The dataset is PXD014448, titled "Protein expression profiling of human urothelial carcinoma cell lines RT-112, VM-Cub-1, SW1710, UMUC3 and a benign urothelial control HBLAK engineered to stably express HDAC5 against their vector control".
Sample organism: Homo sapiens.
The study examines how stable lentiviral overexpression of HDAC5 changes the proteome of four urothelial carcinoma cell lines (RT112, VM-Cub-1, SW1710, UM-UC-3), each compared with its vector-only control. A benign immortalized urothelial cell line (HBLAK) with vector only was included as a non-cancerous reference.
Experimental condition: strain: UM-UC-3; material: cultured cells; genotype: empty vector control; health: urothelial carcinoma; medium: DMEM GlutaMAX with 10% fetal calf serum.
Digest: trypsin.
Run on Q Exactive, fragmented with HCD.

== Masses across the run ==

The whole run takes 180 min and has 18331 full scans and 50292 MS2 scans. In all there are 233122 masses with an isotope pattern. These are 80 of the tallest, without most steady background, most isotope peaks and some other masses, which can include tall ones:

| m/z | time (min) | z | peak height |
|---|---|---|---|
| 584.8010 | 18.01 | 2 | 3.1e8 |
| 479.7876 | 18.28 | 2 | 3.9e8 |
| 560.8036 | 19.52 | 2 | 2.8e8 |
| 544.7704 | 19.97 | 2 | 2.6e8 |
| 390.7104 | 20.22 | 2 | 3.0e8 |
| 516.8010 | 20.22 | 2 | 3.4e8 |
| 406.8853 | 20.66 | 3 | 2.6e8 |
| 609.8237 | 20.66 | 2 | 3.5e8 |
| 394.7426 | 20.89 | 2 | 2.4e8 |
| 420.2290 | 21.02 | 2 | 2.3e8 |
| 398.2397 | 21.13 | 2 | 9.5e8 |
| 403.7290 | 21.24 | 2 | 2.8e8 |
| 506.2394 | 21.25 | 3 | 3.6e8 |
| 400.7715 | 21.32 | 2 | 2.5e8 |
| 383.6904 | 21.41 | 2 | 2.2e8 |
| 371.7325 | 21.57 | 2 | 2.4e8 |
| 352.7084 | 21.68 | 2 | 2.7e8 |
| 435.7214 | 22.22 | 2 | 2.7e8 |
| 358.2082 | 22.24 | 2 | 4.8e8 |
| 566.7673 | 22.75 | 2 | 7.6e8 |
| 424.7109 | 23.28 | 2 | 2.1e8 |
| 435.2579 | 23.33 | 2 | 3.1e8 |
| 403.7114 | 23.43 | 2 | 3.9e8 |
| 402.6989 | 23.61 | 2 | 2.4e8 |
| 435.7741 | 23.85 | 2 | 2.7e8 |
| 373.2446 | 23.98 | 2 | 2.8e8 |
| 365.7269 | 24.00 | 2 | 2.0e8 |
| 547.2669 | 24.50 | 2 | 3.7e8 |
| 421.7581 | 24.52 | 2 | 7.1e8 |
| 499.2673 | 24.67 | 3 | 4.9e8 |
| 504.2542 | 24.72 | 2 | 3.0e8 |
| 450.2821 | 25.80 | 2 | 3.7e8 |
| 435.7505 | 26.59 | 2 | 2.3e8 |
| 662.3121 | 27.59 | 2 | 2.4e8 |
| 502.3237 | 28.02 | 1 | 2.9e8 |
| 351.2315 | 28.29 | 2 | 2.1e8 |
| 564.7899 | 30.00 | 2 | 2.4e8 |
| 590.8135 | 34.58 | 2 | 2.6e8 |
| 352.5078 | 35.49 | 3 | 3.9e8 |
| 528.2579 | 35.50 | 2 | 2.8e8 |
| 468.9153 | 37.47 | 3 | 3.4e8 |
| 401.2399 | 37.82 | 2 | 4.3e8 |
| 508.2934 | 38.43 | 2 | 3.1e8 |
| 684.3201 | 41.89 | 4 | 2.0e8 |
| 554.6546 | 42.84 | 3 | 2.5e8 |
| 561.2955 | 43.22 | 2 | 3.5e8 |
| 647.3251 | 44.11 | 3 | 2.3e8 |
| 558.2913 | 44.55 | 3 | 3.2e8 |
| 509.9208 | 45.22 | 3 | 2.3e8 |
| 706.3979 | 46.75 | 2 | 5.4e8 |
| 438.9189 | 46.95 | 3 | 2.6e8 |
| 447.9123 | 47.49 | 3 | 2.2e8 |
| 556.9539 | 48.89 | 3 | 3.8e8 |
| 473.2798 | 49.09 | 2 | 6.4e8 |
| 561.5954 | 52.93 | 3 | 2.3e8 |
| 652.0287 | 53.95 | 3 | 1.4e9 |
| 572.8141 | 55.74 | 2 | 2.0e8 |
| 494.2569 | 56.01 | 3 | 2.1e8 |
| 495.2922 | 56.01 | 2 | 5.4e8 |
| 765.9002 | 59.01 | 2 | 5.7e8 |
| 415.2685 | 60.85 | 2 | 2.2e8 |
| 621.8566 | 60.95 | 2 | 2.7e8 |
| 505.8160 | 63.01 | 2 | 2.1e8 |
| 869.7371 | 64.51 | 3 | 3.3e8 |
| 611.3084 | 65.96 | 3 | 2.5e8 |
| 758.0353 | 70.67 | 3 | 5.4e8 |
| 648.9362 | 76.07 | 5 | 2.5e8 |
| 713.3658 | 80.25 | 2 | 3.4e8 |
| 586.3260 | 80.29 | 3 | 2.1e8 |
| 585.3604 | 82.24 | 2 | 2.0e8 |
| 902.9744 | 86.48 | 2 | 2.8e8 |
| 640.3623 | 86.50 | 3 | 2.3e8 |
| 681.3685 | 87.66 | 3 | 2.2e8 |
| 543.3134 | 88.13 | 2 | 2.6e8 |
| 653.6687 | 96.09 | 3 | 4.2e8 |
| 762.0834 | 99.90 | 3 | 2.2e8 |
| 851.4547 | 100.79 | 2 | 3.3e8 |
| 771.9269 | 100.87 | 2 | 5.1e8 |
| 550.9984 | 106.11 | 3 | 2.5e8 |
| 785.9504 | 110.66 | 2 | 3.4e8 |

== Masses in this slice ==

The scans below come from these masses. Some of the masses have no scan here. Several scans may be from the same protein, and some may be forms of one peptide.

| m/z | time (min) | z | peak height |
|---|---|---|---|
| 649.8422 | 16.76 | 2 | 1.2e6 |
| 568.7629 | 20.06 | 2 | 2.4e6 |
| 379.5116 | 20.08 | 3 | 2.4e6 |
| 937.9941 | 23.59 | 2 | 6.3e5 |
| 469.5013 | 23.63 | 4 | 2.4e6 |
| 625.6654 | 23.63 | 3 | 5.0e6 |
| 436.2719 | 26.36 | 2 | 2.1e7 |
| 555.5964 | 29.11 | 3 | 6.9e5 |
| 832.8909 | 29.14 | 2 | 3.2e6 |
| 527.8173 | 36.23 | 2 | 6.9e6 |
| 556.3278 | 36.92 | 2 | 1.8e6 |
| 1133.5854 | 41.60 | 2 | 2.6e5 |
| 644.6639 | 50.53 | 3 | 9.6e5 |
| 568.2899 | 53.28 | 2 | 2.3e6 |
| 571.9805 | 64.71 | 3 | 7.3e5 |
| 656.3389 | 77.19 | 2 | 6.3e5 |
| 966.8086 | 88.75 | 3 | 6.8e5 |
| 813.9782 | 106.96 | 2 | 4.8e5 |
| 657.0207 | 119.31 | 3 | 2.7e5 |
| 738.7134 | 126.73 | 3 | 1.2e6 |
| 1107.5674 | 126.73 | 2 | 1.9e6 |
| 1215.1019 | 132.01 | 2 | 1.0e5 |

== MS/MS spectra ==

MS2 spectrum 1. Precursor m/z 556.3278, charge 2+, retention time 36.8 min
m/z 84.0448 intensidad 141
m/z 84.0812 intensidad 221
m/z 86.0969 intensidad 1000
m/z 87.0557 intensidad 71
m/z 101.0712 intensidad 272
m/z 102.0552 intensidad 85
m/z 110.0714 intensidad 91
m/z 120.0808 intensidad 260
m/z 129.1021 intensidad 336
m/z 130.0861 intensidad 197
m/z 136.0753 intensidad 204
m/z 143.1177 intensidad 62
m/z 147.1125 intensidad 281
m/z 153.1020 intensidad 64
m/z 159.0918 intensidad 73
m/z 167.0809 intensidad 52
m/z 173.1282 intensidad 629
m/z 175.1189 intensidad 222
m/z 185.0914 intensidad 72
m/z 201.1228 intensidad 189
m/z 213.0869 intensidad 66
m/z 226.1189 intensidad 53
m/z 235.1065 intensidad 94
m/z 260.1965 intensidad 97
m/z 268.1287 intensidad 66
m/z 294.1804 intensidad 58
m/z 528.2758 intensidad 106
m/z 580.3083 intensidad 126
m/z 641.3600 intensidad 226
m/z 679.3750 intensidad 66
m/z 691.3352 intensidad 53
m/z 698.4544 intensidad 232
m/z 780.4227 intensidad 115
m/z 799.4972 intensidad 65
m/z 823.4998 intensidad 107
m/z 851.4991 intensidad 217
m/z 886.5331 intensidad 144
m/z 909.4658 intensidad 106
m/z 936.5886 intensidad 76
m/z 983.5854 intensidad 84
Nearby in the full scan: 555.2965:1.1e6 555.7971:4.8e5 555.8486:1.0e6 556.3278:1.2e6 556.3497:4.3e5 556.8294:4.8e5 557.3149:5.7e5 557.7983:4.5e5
Likeliest peptide: (cam)-APSTPLLTVR
Match confidence: 70%
Runners-up: n/a
Source protein: Eukaryotic translation initiation factor 2A (EIF2A, Q9BY44), if the peptide is right
Peaks accounted for: 86.10: imm. L/I, 101.07: a1+, 175.12: y1+, 226.12: b2+, 698.45: y6+, 799.50: y7+, 886.53: y8+, 983.59: y9+

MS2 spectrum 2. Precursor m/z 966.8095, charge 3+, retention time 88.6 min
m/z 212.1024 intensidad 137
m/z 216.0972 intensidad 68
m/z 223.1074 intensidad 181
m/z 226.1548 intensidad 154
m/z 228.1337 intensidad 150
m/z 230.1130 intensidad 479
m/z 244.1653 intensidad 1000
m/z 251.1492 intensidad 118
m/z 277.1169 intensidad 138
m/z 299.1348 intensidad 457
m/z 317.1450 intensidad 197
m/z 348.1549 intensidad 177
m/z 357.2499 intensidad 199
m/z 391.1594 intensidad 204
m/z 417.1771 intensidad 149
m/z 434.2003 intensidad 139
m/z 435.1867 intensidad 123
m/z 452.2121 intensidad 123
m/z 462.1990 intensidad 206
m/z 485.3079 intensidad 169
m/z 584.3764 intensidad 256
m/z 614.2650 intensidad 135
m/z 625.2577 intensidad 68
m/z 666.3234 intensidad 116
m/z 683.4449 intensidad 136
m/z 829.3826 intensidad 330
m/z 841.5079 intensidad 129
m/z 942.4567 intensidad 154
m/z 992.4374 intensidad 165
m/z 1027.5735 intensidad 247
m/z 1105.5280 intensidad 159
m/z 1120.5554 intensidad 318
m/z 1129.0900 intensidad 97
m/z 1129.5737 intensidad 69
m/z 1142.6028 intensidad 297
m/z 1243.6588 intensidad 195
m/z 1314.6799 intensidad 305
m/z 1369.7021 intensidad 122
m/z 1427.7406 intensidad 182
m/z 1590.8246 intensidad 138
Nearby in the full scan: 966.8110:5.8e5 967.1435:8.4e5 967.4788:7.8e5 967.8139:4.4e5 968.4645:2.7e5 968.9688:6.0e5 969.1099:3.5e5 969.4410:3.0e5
Likeliest peptide: TGASYYGEQTLHYIATN(deam)GESAVVQLPK
Match confidence: 99%
Runners-up: n/a
Source protein: Eukaryotic translation initiation factor 2A (EIF2A, Q9BY44)
Peaks accounted for: 212.10: b3-H2O+, 216.10: internal GAS, 226.15: y2-H2O+, 228.13: internal VQ, 230.11: b3+, 244.17: y2+, 251.15: internal LH, 299.13: b4-H2O+, 317.15: b4+, 357.25: y3+, 462.20: b5-H2O+, 485.31: y4+, 584.38: y5+, 625.26: b6-H2O+, 683.44: y6+, 841.51: y8+, 1027.57: y10+, 1142.60: y11+, 1243.66: y12+, 1314.68: y13+, 1590.82: y15+

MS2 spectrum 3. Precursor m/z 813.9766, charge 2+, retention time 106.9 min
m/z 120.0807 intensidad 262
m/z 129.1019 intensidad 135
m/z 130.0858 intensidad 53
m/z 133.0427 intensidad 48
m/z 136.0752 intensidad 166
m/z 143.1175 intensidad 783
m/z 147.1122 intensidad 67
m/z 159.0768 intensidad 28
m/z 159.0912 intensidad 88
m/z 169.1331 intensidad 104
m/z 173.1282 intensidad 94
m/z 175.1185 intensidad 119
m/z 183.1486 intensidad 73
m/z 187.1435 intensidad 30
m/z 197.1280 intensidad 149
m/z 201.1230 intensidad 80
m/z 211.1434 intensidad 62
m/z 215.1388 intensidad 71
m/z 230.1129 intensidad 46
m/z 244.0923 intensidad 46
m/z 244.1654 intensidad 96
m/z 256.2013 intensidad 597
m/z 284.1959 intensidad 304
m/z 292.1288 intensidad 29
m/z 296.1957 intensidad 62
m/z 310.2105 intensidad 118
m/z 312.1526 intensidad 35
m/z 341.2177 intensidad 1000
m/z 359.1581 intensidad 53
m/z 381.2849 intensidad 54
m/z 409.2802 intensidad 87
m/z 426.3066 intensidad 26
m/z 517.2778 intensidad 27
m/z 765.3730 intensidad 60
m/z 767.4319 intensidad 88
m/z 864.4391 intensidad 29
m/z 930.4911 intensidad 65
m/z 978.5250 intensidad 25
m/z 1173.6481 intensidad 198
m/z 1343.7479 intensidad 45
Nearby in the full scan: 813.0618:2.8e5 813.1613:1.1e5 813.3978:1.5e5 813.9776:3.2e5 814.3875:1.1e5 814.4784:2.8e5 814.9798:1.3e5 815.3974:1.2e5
Likeliest peptide: (cam)-ILGIPVIVTEQYPK
Match confidence: 70%
Runners-up: n/a
Source protein: Isochorismatase domain-containing protein 1 (ISOC1, Q96CN7), if the peptide is right
Peaks accounted for: 129.10: y1-H2O+, 130.09: y1-NH3+, 136.08: imm. Y, 143.12: a1+, 147.11: y1+, 169.13: internal PV-CO, 173.13: internal VT-CO, 183.15: internal IP-CO, 197.13: internal PV, 201.12: internal VT, 211.14: internal IP, 244.17: y2+, 256.20: a2+, 284.20: b2+, 292.13: internal QY, 310.21: internal IPV, 341.22: b3+, 409.28: internal PVIV, 517.28: y4-H2O+, 765.37: y6+, 864.44: y7+, 1173.65: y10+, 1343.75: y12+

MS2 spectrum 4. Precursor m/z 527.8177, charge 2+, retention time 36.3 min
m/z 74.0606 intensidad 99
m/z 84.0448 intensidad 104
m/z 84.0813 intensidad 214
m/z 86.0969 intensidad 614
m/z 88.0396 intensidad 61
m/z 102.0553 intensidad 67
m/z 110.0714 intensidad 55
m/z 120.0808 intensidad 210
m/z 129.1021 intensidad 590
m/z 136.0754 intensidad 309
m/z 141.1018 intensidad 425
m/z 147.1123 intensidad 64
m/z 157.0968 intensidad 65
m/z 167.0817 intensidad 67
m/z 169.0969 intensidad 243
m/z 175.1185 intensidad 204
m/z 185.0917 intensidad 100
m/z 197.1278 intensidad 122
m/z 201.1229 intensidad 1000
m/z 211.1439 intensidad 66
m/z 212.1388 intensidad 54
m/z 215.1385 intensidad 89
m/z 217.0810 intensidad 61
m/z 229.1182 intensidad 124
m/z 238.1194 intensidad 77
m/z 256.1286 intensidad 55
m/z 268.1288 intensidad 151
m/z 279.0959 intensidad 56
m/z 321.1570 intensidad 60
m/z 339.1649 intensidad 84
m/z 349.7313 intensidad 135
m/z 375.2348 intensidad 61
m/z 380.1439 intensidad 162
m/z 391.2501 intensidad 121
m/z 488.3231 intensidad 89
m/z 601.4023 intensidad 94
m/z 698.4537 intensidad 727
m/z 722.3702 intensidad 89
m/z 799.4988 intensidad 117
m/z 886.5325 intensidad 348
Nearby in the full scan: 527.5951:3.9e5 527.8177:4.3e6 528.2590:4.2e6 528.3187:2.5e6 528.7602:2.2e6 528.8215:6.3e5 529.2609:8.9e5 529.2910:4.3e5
Likeliest peptide: APSTPLLTVR
Match confidence: 99%
Runners-up: n/a
Source protein: Eukaryotic translation initiation factor 2A (EIF2A, Q9BY44)
Peaks accounted for: 74.06: imm. T, 86.10: imm. L/I, 141.10: a2+, 157.10: internal PS-CO, 167.08: internal PS-H2O, 169.10: b2+, 175.12: y1+, 185.09: internal PS, 197.13: internal LT-H2O, 201.12: internal TV, 211.14: internal PL, 215.14: internal LT, 238.12: b3-H2O+, 256.13: b3+, 339.16: b4-H2O+, 349.73: y6++, 375.23: y3+, 391.25: y7-H2O++, 488.32: y4+, 601.40: y5+, 698.45: y6+, 799.50: y7+, 886.53: y8+

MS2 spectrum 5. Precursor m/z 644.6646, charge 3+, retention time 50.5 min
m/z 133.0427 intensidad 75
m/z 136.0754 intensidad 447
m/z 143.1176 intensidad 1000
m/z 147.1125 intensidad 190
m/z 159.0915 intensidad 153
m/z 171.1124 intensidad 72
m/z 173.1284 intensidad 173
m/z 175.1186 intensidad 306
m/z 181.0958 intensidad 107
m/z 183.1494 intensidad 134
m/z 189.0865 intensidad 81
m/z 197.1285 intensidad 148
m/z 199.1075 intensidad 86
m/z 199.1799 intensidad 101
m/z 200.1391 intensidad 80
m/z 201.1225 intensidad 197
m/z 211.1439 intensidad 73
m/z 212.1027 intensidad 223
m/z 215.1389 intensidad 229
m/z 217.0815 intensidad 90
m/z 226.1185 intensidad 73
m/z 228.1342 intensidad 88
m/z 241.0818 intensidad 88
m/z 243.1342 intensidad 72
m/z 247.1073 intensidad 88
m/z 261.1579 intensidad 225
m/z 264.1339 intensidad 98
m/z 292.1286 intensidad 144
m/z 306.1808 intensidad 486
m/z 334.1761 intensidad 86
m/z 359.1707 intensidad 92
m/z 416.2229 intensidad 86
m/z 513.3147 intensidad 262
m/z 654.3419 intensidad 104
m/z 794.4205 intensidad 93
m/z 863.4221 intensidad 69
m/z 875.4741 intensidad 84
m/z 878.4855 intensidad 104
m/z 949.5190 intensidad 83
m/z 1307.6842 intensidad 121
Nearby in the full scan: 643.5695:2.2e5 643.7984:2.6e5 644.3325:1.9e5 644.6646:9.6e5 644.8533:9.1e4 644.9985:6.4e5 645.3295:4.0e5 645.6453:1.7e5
Likeliest peptide: (cam)-LYQYPNFAGPHAALANK
Match confidence: 40%
Runners-up: n/a
Source protein: Eukaryotic translation initiation factor 2A (EIF2A, Q9BY44), if the peptide is right
Peaks accounted for: 136.08: imm. Y, 143.12: a1+, 147.11: y1+, 171.11: b1+, 212.10: internal PN, 226.12: internal AGP, 261.16: y2+, 264.13: internal YQ-CO, 292.13: internal YQ, 306.18: a2+, 334.18: b2+, 359.17: internal PNF, 654.34: y13++, 878.49: y9+, 949.52: y10+, 1307.68: y13+

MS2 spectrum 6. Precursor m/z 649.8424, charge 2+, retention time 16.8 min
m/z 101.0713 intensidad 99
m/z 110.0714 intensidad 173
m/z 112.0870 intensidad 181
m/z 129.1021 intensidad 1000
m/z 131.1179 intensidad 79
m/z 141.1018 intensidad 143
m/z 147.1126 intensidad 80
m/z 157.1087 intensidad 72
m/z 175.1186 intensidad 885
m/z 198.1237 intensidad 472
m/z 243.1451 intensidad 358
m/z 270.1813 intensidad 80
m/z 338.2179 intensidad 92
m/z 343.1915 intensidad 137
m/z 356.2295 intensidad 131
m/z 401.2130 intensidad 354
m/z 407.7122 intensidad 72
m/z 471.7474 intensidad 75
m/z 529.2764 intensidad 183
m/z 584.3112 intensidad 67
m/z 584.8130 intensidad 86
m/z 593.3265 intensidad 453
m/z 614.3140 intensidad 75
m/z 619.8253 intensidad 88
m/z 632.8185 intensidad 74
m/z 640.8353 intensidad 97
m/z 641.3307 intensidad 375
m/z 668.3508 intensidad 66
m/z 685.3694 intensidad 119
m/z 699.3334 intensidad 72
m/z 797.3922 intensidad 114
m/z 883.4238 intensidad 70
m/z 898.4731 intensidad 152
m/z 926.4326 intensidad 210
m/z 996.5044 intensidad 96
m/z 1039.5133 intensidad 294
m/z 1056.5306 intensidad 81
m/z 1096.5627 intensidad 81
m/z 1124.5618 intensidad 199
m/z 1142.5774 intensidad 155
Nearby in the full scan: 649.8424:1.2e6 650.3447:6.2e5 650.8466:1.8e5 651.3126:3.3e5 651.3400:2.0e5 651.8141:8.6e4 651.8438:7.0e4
Likeliest peptide: (cam)-GKLEEQRPER
Match confidence: 70%
Runners-up: n/a
Source protein: Translationally-controlled tumor protein (TPT1, P13693), if the peptide is right
Peaks accounted for: 101.07: imm. Q, 112.09: imm. R-NH3, 157.11: y1-H2O+, 175.12: y1+, 243.15: b2+, 338.22: b3-H2O+, 343.19: y5++, 356.23: b3+, 401.21: y3+, 407.71: y6++, 584.31: y9-NH3++, 584.81: y9-NH3++ 13C, 614.31: b5+, 640.84: precursor-H2O++, 641.33: precursor-NH3++, 668.35: y5-NH3+, 685.37: y5+, 797.39: y6-NH3+, 898.47: b7+, 926.43: y7-NH3+, 1039.51: y8-NH3+, 1056.53: y8+, 1124.56: b9+

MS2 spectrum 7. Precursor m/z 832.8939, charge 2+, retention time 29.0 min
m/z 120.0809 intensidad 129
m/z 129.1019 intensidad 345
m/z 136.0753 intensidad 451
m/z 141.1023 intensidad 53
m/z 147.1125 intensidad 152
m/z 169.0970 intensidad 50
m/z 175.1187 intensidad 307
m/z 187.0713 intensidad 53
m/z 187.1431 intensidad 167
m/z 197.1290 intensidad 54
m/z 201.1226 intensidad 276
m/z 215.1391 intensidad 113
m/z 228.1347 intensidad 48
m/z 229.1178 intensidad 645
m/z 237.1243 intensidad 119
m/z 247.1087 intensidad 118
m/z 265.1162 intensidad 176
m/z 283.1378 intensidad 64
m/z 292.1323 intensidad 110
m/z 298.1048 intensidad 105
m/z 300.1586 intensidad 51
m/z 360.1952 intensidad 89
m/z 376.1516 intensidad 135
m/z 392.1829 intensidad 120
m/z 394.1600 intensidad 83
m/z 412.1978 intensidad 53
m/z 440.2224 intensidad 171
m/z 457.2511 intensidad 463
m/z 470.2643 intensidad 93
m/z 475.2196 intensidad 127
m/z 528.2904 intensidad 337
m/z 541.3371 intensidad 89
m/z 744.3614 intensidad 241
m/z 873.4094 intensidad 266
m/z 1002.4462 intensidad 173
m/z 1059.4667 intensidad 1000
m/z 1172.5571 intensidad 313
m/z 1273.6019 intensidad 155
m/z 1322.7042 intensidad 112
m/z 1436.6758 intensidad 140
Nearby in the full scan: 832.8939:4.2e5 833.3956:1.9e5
Likeliest peptide: VEYTLGEESEAPGQR
Match confidence: 99%
Runners-up: n/a
Source protein: Eukaryotic translation initiation factor 4 gamma 1 (EIF4G1, Q04637)
Peaks accounted for: 136.08: imm. Y, 141.10: internal AP-CO, 169.10: internal AP, 175.12: y1+, 187.07: internal GE, 187.14: internal TL-CO, 197.13: internal TL-H2O, 201.12: a2+, 215.14: internal TL, 229.12: b2+, 237.12: internal YT-CO, 247.11: internal YT-H2O, 265.12: internal YT, 283.14: internal PGQ, 360.20: y3+, 376.15: internal EYT-H2O, 392.18: b3+, 394.16: internal EYT, 440.22: y4-NH3+, 457.25: y4+, 475.22: b4-H2O+, 528.29: y5+, 744.36: y7+, 873.41: y8+, 1002.45: y9+, 1059.47: y10+, 1172.56: y11+, 1273.60: y12+, 1436.68: y13+

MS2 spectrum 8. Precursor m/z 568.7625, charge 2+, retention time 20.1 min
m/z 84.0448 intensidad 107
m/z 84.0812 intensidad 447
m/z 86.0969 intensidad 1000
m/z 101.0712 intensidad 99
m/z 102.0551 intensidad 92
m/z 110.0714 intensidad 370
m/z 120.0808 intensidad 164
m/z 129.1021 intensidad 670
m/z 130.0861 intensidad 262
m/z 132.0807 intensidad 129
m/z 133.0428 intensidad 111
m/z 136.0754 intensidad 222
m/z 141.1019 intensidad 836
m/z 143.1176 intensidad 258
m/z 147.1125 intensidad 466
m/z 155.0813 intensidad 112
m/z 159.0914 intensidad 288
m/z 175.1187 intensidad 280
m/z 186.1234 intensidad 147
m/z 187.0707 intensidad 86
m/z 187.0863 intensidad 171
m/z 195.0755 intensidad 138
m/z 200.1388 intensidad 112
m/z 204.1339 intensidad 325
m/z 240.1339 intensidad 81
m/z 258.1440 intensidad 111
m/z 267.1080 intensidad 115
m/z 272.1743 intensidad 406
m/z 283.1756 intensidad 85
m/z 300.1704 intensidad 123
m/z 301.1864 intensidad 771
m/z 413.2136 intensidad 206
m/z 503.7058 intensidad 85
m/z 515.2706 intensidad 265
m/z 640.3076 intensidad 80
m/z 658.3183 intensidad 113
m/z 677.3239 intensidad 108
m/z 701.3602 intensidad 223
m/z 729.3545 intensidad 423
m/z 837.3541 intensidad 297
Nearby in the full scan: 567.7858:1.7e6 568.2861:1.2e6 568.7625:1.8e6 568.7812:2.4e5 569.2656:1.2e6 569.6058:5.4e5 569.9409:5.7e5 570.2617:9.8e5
Likeliest peptide: LWC(cam)TYHEK
Match confidence: 99%
Runners-up: n/a
Source protein: Aldo-keto reductase family 1 member B1 (AKR1B1, P15121)
Peaks accounted for: 84.04: imm. E-H2O, 84.08: imm. K-NH3, 86.10: imm. L/I, 102.06: imm. E, 110.07: imm. H, 129.10: y1-H2O+, 130.09: y1-NH3+, 133.04: imm. C(cam), 136.08: imm. Y, 147.11: y1+, 159.09: imm. W, 258.14: y2-H2O+, 272.17: a2+, 300.17: b2+, 413.21: y3+, 503.71: y7-NH3++, 677.32: y5+, 837.35: y6+

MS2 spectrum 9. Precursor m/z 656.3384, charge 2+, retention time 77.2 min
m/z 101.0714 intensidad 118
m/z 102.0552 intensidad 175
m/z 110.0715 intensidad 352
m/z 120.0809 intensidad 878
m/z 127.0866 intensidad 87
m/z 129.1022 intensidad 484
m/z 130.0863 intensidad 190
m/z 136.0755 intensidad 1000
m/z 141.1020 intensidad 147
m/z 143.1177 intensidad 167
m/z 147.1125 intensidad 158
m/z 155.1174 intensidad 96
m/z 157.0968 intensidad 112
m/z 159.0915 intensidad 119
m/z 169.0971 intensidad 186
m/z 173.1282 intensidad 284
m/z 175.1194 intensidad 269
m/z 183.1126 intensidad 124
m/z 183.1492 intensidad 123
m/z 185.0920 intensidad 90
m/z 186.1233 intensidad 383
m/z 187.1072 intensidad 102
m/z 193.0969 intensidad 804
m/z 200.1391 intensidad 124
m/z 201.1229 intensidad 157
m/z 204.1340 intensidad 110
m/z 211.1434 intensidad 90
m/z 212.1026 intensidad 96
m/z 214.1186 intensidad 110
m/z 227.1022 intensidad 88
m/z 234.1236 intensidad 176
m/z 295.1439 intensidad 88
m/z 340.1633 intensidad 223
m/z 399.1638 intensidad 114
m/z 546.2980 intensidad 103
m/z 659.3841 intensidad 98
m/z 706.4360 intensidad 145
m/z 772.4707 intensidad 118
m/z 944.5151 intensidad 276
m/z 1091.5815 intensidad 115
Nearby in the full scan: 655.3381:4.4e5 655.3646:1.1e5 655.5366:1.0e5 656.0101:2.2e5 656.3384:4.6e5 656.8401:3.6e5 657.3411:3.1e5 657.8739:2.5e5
Likeliest peptide: (cam)-YFGDIISVGQR
Match confidence: 70%
Runners-up: n/a
Source protein: Isochorismatase domain-containing protein 1 (ISOC1, Q96CN7), if the peptide is right
Peaks accounted for: 101.07: imm. Q, 120.08: imm. F, 129.10: internal VG-CO, 136.08: imm. Y, 157.10: internal VG, 169.10: internal SV-H2O, 173.13: internal IS-CO, 175.12: y1+, 183.11: internal IS-H2O, 187.11: internal SV, 193.10: a1+, 201.12: internal IS, 340.16: a2+, 546.30: y5+, 659.38: y6+, 772.47: y7+, 944.52: y9+, 1091.58: y10+

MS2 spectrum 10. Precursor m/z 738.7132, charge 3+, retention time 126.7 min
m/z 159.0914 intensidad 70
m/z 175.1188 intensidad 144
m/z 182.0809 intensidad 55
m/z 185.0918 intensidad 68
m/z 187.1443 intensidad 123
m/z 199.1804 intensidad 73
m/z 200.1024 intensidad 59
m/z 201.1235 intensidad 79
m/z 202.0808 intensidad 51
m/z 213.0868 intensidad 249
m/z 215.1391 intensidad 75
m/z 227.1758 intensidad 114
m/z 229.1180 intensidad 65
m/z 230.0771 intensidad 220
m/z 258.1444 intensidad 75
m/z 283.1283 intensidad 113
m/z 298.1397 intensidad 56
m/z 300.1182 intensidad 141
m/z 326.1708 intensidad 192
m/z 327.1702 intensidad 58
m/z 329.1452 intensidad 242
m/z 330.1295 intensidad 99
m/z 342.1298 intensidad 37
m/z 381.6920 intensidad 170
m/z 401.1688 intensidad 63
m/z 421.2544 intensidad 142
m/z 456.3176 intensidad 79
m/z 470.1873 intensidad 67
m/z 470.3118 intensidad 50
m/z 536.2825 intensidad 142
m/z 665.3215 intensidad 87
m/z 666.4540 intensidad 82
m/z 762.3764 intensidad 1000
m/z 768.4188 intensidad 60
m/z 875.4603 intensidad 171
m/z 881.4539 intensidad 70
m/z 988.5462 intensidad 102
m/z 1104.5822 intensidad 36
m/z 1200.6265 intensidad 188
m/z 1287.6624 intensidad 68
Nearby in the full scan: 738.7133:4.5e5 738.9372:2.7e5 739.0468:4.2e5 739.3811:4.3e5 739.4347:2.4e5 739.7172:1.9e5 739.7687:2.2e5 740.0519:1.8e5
Likeliest peptide: NDVLDSLGISPDLLPEDFVR
Match confidence: 99%
Runners-up: n/a
Source protein: SUMO-activating enzyme subunit 1 (SAE1, Q9UBE0)
Peaks accounted for: 175.12: y1+, 185.09: internal SP, 199.18: internal LL-CO, 201.12: internal SL, 202.08: a2+, 213.09: internal PD, 227.18: internal LL, 229.12: internal LD, 230.08: b2+, 258.14: internal SLG, 300.12: internal SPD, 326.17: internal PDL, 329.15: b3+, 342.13: internal PED, 381.69: y6++, 421.25: y3+, 536.28: y4+, 665.32: y5+, 762.38: y6+, 875.46: y7+, 988.55: y8+, 1200.63: y10+, 1287.66: y11+

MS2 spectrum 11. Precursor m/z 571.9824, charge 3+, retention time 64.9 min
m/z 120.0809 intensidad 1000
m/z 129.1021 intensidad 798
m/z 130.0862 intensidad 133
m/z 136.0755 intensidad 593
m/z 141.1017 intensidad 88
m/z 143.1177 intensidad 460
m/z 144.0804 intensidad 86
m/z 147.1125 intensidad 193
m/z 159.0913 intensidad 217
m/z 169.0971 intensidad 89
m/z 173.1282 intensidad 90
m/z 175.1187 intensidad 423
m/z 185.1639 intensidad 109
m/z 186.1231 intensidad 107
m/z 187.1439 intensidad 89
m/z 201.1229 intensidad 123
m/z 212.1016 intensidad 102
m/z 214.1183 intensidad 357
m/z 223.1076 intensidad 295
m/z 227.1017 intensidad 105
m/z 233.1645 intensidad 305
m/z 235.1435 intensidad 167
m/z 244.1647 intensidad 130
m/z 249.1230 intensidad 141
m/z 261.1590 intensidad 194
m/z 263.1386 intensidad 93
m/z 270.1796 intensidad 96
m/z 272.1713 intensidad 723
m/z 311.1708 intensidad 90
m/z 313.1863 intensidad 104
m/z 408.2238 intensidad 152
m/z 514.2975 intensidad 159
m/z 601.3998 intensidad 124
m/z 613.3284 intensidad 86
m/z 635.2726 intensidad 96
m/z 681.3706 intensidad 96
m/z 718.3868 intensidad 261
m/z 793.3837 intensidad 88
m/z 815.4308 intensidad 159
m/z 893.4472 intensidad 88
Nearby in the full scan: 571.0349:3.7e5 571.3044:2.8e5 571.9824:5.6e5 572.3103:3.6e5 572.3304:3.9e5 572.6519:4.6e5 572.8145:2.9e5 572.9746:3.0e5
Likeliest peptide: (cam)-IPDHDPAPNVTVLLR
Match confidence: 25%
Runners-up: KQATSPASKKPAQEGGK isolated at M+1 (20%); IPDH(cam)DPAPNVTVLLR (10%)
Source protein: Ribosome-binding protein 1 (RRBP1, Q9P2E9), if the peptide is right
Peaks accounted for (first sequence): 143.12: a1+, 175.12: y1+, 601.40: y5+, 635.27: b5+

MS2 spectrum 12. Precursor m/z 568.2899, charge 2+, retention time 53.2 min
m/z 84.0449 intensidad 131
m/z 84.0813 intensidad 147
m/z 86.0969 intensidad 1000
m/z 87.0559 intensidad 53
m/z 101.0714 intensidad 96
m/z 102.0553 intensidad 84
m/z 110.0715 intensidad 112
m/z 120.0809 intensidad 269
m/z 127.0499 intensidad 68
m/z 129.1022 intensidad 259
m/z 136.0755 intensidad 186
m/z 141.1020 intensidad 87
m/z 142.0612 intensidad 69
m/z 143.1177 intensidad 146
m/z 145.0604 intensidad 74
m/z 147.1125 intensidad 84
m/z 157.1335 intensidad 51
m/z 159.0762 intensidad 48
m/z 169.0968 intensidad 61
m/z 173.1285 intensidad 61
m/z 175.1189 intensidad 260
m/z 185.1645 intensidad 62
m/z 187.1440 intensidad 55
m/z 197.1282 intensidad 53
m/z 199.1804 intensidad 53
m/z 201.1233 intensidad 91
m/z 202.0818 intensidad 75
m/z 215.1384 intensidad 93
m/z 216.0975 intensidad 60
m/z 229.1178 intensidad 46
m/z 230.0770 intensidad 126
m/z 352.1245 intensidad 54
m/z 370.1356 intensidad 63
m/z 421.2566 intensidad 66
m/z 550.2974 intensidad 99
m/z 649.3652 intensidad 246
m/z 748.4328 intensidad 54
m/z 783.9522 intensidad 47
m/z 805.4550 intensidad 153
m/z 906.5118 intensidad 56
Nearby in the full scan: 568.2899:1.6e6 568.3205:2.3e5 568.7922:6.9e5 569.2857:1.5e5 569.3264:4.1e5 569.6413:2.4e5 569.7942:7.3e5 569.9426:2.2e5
Likeliest peptide: (cam)-DGTGVVEFVR
Match confidence: 70%
Runners-up: n/a
Source protein: Serine/arginine-rich splicing factor 1 (SRSF1, Q07955), if the peptide is right
Peaks accounted for: 84.04: imm. E-H2O, 102.06: imm. E, 120.08: imm. F, 145.06: a1+, 175.12: y1+, 202.08: a2+, 216.10: internal GTG, 230.08: b2+, 370.14: b4-H2O+, 421.26: y3+, 550.30: y4+, 649.37: y5+, 748.43: y6+, 805.46: y7+, 906.51: y8+

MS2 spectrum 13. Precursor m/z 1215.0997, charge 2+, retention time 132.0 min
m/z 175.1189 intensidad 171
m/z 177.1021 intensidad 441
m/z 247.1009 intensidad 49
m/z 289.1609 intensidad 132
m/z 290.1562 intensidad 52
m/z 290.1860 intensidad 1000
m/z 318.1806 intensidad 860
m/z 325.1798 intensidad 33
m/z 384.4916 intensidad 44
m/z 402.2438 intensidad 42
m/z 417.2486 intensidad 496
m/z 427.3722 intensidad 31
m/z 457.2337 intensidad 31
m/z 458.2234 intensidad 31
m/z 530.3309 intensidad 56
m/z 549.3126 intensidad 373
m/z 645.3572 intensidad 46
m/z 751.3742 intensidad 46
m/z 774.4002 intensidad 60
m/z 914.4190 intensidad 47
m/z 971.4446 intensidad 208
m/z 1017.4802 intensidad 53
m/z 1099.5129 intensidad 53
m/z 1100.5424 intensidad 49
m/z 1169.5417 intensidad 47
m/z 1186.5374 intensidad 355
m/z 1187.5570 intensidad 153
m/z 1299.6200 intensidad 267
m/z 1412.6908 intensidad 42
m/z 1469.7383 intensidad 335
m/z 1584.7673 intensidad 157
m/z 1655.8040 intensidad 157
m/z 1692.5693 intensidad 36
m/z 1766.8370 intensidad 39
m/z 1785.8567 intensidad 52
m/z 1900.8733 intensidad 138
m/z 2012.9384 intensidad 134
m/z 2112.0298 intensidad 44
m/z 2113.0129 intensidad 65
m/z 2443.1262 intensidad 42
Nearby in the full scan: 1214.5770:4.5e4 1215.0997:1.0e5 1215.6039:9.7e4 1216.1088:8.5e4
Likeliest peptide: (cam)-FLVLDEADGLLSQGYSDFINR
Match confidence: 75%
Runners-up: n/a
Source protein: ATP-dependent RNA helicase DDX1 (DDX1, Q92499), if the peptide is right
Peaks accounted for: 175.12: y1+, 177.10: a1+, 289.16: y2+, 290.19: a2+, 318.18: b2+, 402.24: y3+, 417.25: b3+, 530.33: b4+, 549.31: y4+, 645.36: b5+, 751.37: y6+, 774.40: b6+, 914.42: y7+, 971.44: y8+, 1017.48: b9+, 1099.51: y9+, 1169.54: y10-NH3+, 1186.54: y10+, 1299.62: y11+, 1412.69: y12+, 1469.74: y13+, 1584.77: y14+, 1655.80: y15+, 1766.84: y16-H2O+, 2012.94: y18+, 2112.03: y19+

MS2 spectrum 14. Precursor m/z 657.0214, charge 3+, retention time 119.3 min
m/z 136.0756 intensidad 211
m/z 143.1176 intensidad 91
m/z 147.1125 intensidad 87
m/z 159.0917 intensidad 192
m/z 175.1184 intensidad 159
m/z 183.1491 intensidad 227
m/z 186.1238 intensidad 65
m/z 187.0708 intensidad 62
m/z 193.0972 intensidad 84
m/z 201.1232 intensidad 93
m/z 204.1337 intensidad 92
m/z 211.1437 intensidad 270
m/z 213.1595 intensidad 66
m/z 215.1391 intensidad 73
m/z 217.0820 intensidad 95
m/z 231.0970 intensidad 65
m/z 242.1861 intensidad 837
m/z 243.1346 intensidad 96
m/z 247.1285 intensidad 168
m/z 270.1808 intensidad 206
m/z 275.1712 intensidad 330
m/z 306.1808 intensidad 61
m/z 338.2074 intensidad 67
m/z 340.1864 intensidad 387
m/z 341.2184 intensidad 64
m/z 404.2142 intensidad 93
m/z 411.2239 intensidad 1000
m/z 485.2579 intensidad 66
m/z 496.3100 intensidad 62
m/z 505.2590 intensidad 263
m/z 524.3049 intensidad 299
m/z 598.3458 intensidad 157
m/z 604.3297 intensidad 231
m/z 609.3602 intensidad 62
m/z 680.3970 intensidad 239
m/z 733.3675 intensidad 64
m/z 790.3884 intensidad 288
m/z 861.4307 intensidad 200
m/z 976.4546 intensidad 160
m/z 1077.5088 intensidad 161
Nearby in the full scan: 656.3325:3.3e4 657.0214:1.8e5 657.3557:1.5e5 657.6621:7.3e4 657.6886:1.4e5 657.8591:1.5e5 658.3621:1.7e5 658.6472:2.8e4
Likeliest peptide: (cam)-VLPLEALVTDAGEVTEAGK
Match confidence: 70%
Runners-up: n/a
Source protein: Stalled ribosome sensor GCN1 (GCN1, Q92616), if the peptide is right
Peaks accounted for: 147.11: y1+, 183.15: internal LP-CO, 186.12: y2-H2O+, 187.07: internal DA, 201.12: internal VT, 204.13: y2+, 211.14: internal LP, 213.16: internal LV, 215.14: internal LE-CO, 217.08: internal TD, 231.10: internal TE, 242.19: a2+, 243.13: internal LE, 270.18: b2+, 275.17: y3+, 340.19: internal PLE, 404.21: y4+, 411.22: internal PLEA, 505.26: y5+, 524.30: internal PLEAL, 604.33: y6+, 609.36: b5+, 680.40: b6+, 733.37: y7+, 790.39: y8+, 861.43: y9+, 976.45: y10+, 1077.51: y11+

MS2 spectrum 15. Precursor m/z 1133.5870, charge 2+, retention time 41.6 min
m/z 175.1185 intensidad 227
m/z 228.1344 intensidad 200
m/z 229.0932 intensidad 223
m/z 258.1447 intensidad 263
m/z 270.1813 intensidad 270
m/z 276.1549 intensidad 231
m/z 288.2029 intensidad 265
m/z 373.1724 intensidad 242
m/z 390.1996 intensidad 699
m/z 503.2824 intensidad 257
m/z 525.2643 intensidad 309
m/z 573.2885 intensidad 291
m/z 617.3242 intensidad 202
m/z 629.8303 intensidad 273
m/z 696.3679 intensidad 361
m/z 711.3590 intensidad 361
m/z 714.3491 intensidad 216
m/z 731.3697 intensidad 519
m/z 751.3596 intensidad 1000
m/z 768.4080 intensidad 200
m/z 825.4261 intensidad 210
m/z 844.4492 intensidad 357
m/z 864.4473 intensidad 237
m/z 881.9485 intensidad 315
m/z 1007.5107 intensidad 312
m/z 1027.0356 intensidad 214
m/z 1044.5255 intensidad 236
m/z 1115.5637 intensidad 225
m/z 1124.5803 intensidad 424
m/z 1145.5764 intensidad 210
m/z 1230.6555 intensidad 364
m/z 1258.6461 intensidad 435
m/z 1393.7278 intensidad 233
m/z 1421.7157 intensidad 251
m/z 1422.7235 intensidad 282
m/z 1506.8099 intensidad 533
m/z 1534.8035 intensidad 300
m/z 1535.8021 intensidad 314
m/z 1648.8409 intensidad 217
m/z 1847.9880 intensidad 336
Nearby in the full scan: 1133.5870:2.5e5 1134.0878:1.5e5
Likeliest peptide: unassigned

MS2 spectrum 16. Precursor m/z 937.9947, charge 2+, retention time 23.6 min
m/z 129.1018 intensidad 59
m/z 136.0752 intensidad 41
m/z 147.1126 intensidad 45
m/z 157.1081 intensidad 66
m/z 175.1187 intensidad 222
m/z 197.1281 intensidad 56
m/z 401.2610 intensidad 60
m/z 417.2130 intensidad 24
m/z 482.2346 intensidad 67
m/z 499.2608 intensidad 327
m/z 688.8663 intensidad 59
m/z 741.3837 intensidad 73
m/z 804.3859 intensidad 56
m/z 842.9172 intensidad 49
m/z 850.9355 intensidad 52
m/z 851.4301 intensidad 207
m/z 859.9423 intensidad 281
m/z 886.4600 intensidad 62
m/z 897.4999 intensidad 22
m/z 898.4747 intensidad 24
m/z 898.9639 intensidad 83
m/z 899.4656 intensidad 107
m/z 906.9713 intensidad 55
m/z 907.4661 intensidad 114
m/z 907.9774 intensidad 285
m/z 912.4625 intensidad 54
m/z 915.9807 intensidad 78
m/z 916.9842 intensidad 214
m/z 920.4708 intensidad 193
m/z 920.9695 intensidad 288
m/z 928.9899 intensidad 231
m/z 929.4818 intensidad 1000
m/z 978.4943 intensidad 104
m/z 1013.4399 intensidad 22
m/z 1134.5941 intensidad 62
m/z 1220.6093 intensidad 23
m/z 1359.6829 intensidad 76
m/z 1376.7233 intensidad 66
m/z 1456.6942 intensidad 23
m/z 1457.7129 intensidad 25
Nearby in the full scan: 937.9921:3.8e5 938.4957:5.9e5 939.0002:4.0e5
Likeliest peptide: RNLDIERPTYTNLNR
Match confidence: 90%
Runners-up: n/a
Source protein: Tubulin alpha-1B chain (TUBA1B, P68363) (or a close relative)
Peaks accounted for: 136.08: imm. Y, 157.11: y1-H2O+, 175.12: y1+, 482.23: b4-NH3+, 499.26: b4+, 688.87: y11++, 741.38: b6+, 850.94: b14++, 851.43: y14-NH3++, 859.94: y14++, 928.99: precursor-H2O++, 929.48: precursor-NH3++, 978.49: y8+, 1134.59: y9+, 1359.68: b11+, 1376.72: y11+, 1456.69: b12-NH3+

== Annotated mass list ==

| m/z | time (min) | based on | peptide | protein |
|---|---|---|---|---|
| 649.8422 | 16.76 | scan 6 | (cam)-GKLEEQRPER (uncertain) | TPT1, if the peptide is right |
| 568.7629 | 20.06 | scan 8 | LWC(cam)TYHEK | AKR1B1 |
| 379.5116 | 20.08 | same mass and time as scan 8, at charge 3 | LWC(cam)TYHEK | AKR1B1 |
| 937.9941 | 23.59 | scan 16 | RNLDIERPTYTNLNR | TUBA1B (or a close relative) |
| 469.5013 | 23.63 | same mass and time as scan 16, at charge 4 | RNLDIERPTYTNLNR | TUBA1B (or a close relative) |
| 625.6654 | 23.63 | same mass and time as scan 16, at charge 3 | RNLDIERPTYTNLNR | TUBA1B (or a close relative) |
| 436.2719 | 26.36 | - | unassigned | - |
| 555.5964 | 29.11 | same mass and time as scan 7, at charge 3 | VEYTLGEESEAPGQR | EIF4G1 |
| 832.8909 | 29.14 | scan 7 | VEYTLGEESEAPGQR | EIF4G1 |
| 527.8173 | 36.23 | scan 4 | APSTPLLTVR | EIF2A |
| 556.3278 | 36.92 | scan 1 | (cam)-APSTPLLTVR (uncertain) | EIF2A, if the peptide is right |
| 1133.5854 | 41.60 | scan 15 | unassigned | - |
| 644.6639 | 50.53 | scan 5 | (cam)-LYQYPNFAGPHAALANK (only a guess) | EIF2A, if the peptide is right |
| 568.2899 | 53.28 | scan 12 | (cam)-DGTGVVEFVR (uncertain) | SRSF1, if the peptide is right |
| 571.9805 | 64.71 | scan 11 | (cam)-IPDHDPAPNVTVLLR (only a guess) | RRBP1, if the peptide is right |
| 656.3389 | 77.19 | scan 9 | (cam)-YFGDIISVGQR (uncertain) | ISOC1, if the peptide is right |
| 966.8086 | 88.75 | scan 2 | TGASYYGEQTLHYIATN(deam)GESAVVQLPK | EIF2A |
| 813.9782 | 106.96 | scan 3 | (cam)-ILGIPVIVTEQYPK (uncertain) | ISOC1, if the peptide is right |
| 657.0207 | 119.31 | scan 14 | (cam)-VLPLEALVTDAGEVTEAGK (uncertain) | GCN1, if the peptide is right |
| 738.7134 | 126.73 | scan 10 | NDVLDSLGISPDLLPEDFVR | SAE1 |
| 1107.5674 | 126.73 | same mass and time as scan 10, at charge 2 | NDVLDSLGISPDLLPEDFVR | SAE1 |
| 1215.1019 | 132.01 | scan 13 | (cam)-FLVLDEADGLLSQGYSDFINR (uncertain) | DDX1, if the peptide is right |

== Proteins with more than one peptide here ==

- Scans 2 and 4: 2 peptides of Eukaryotic translation initiation factor 2A (EIF2A, Q9BY44). These scans cover residues 2-11 and 246-272 of its 585 residues. Scans 1 and 5 may belong here too.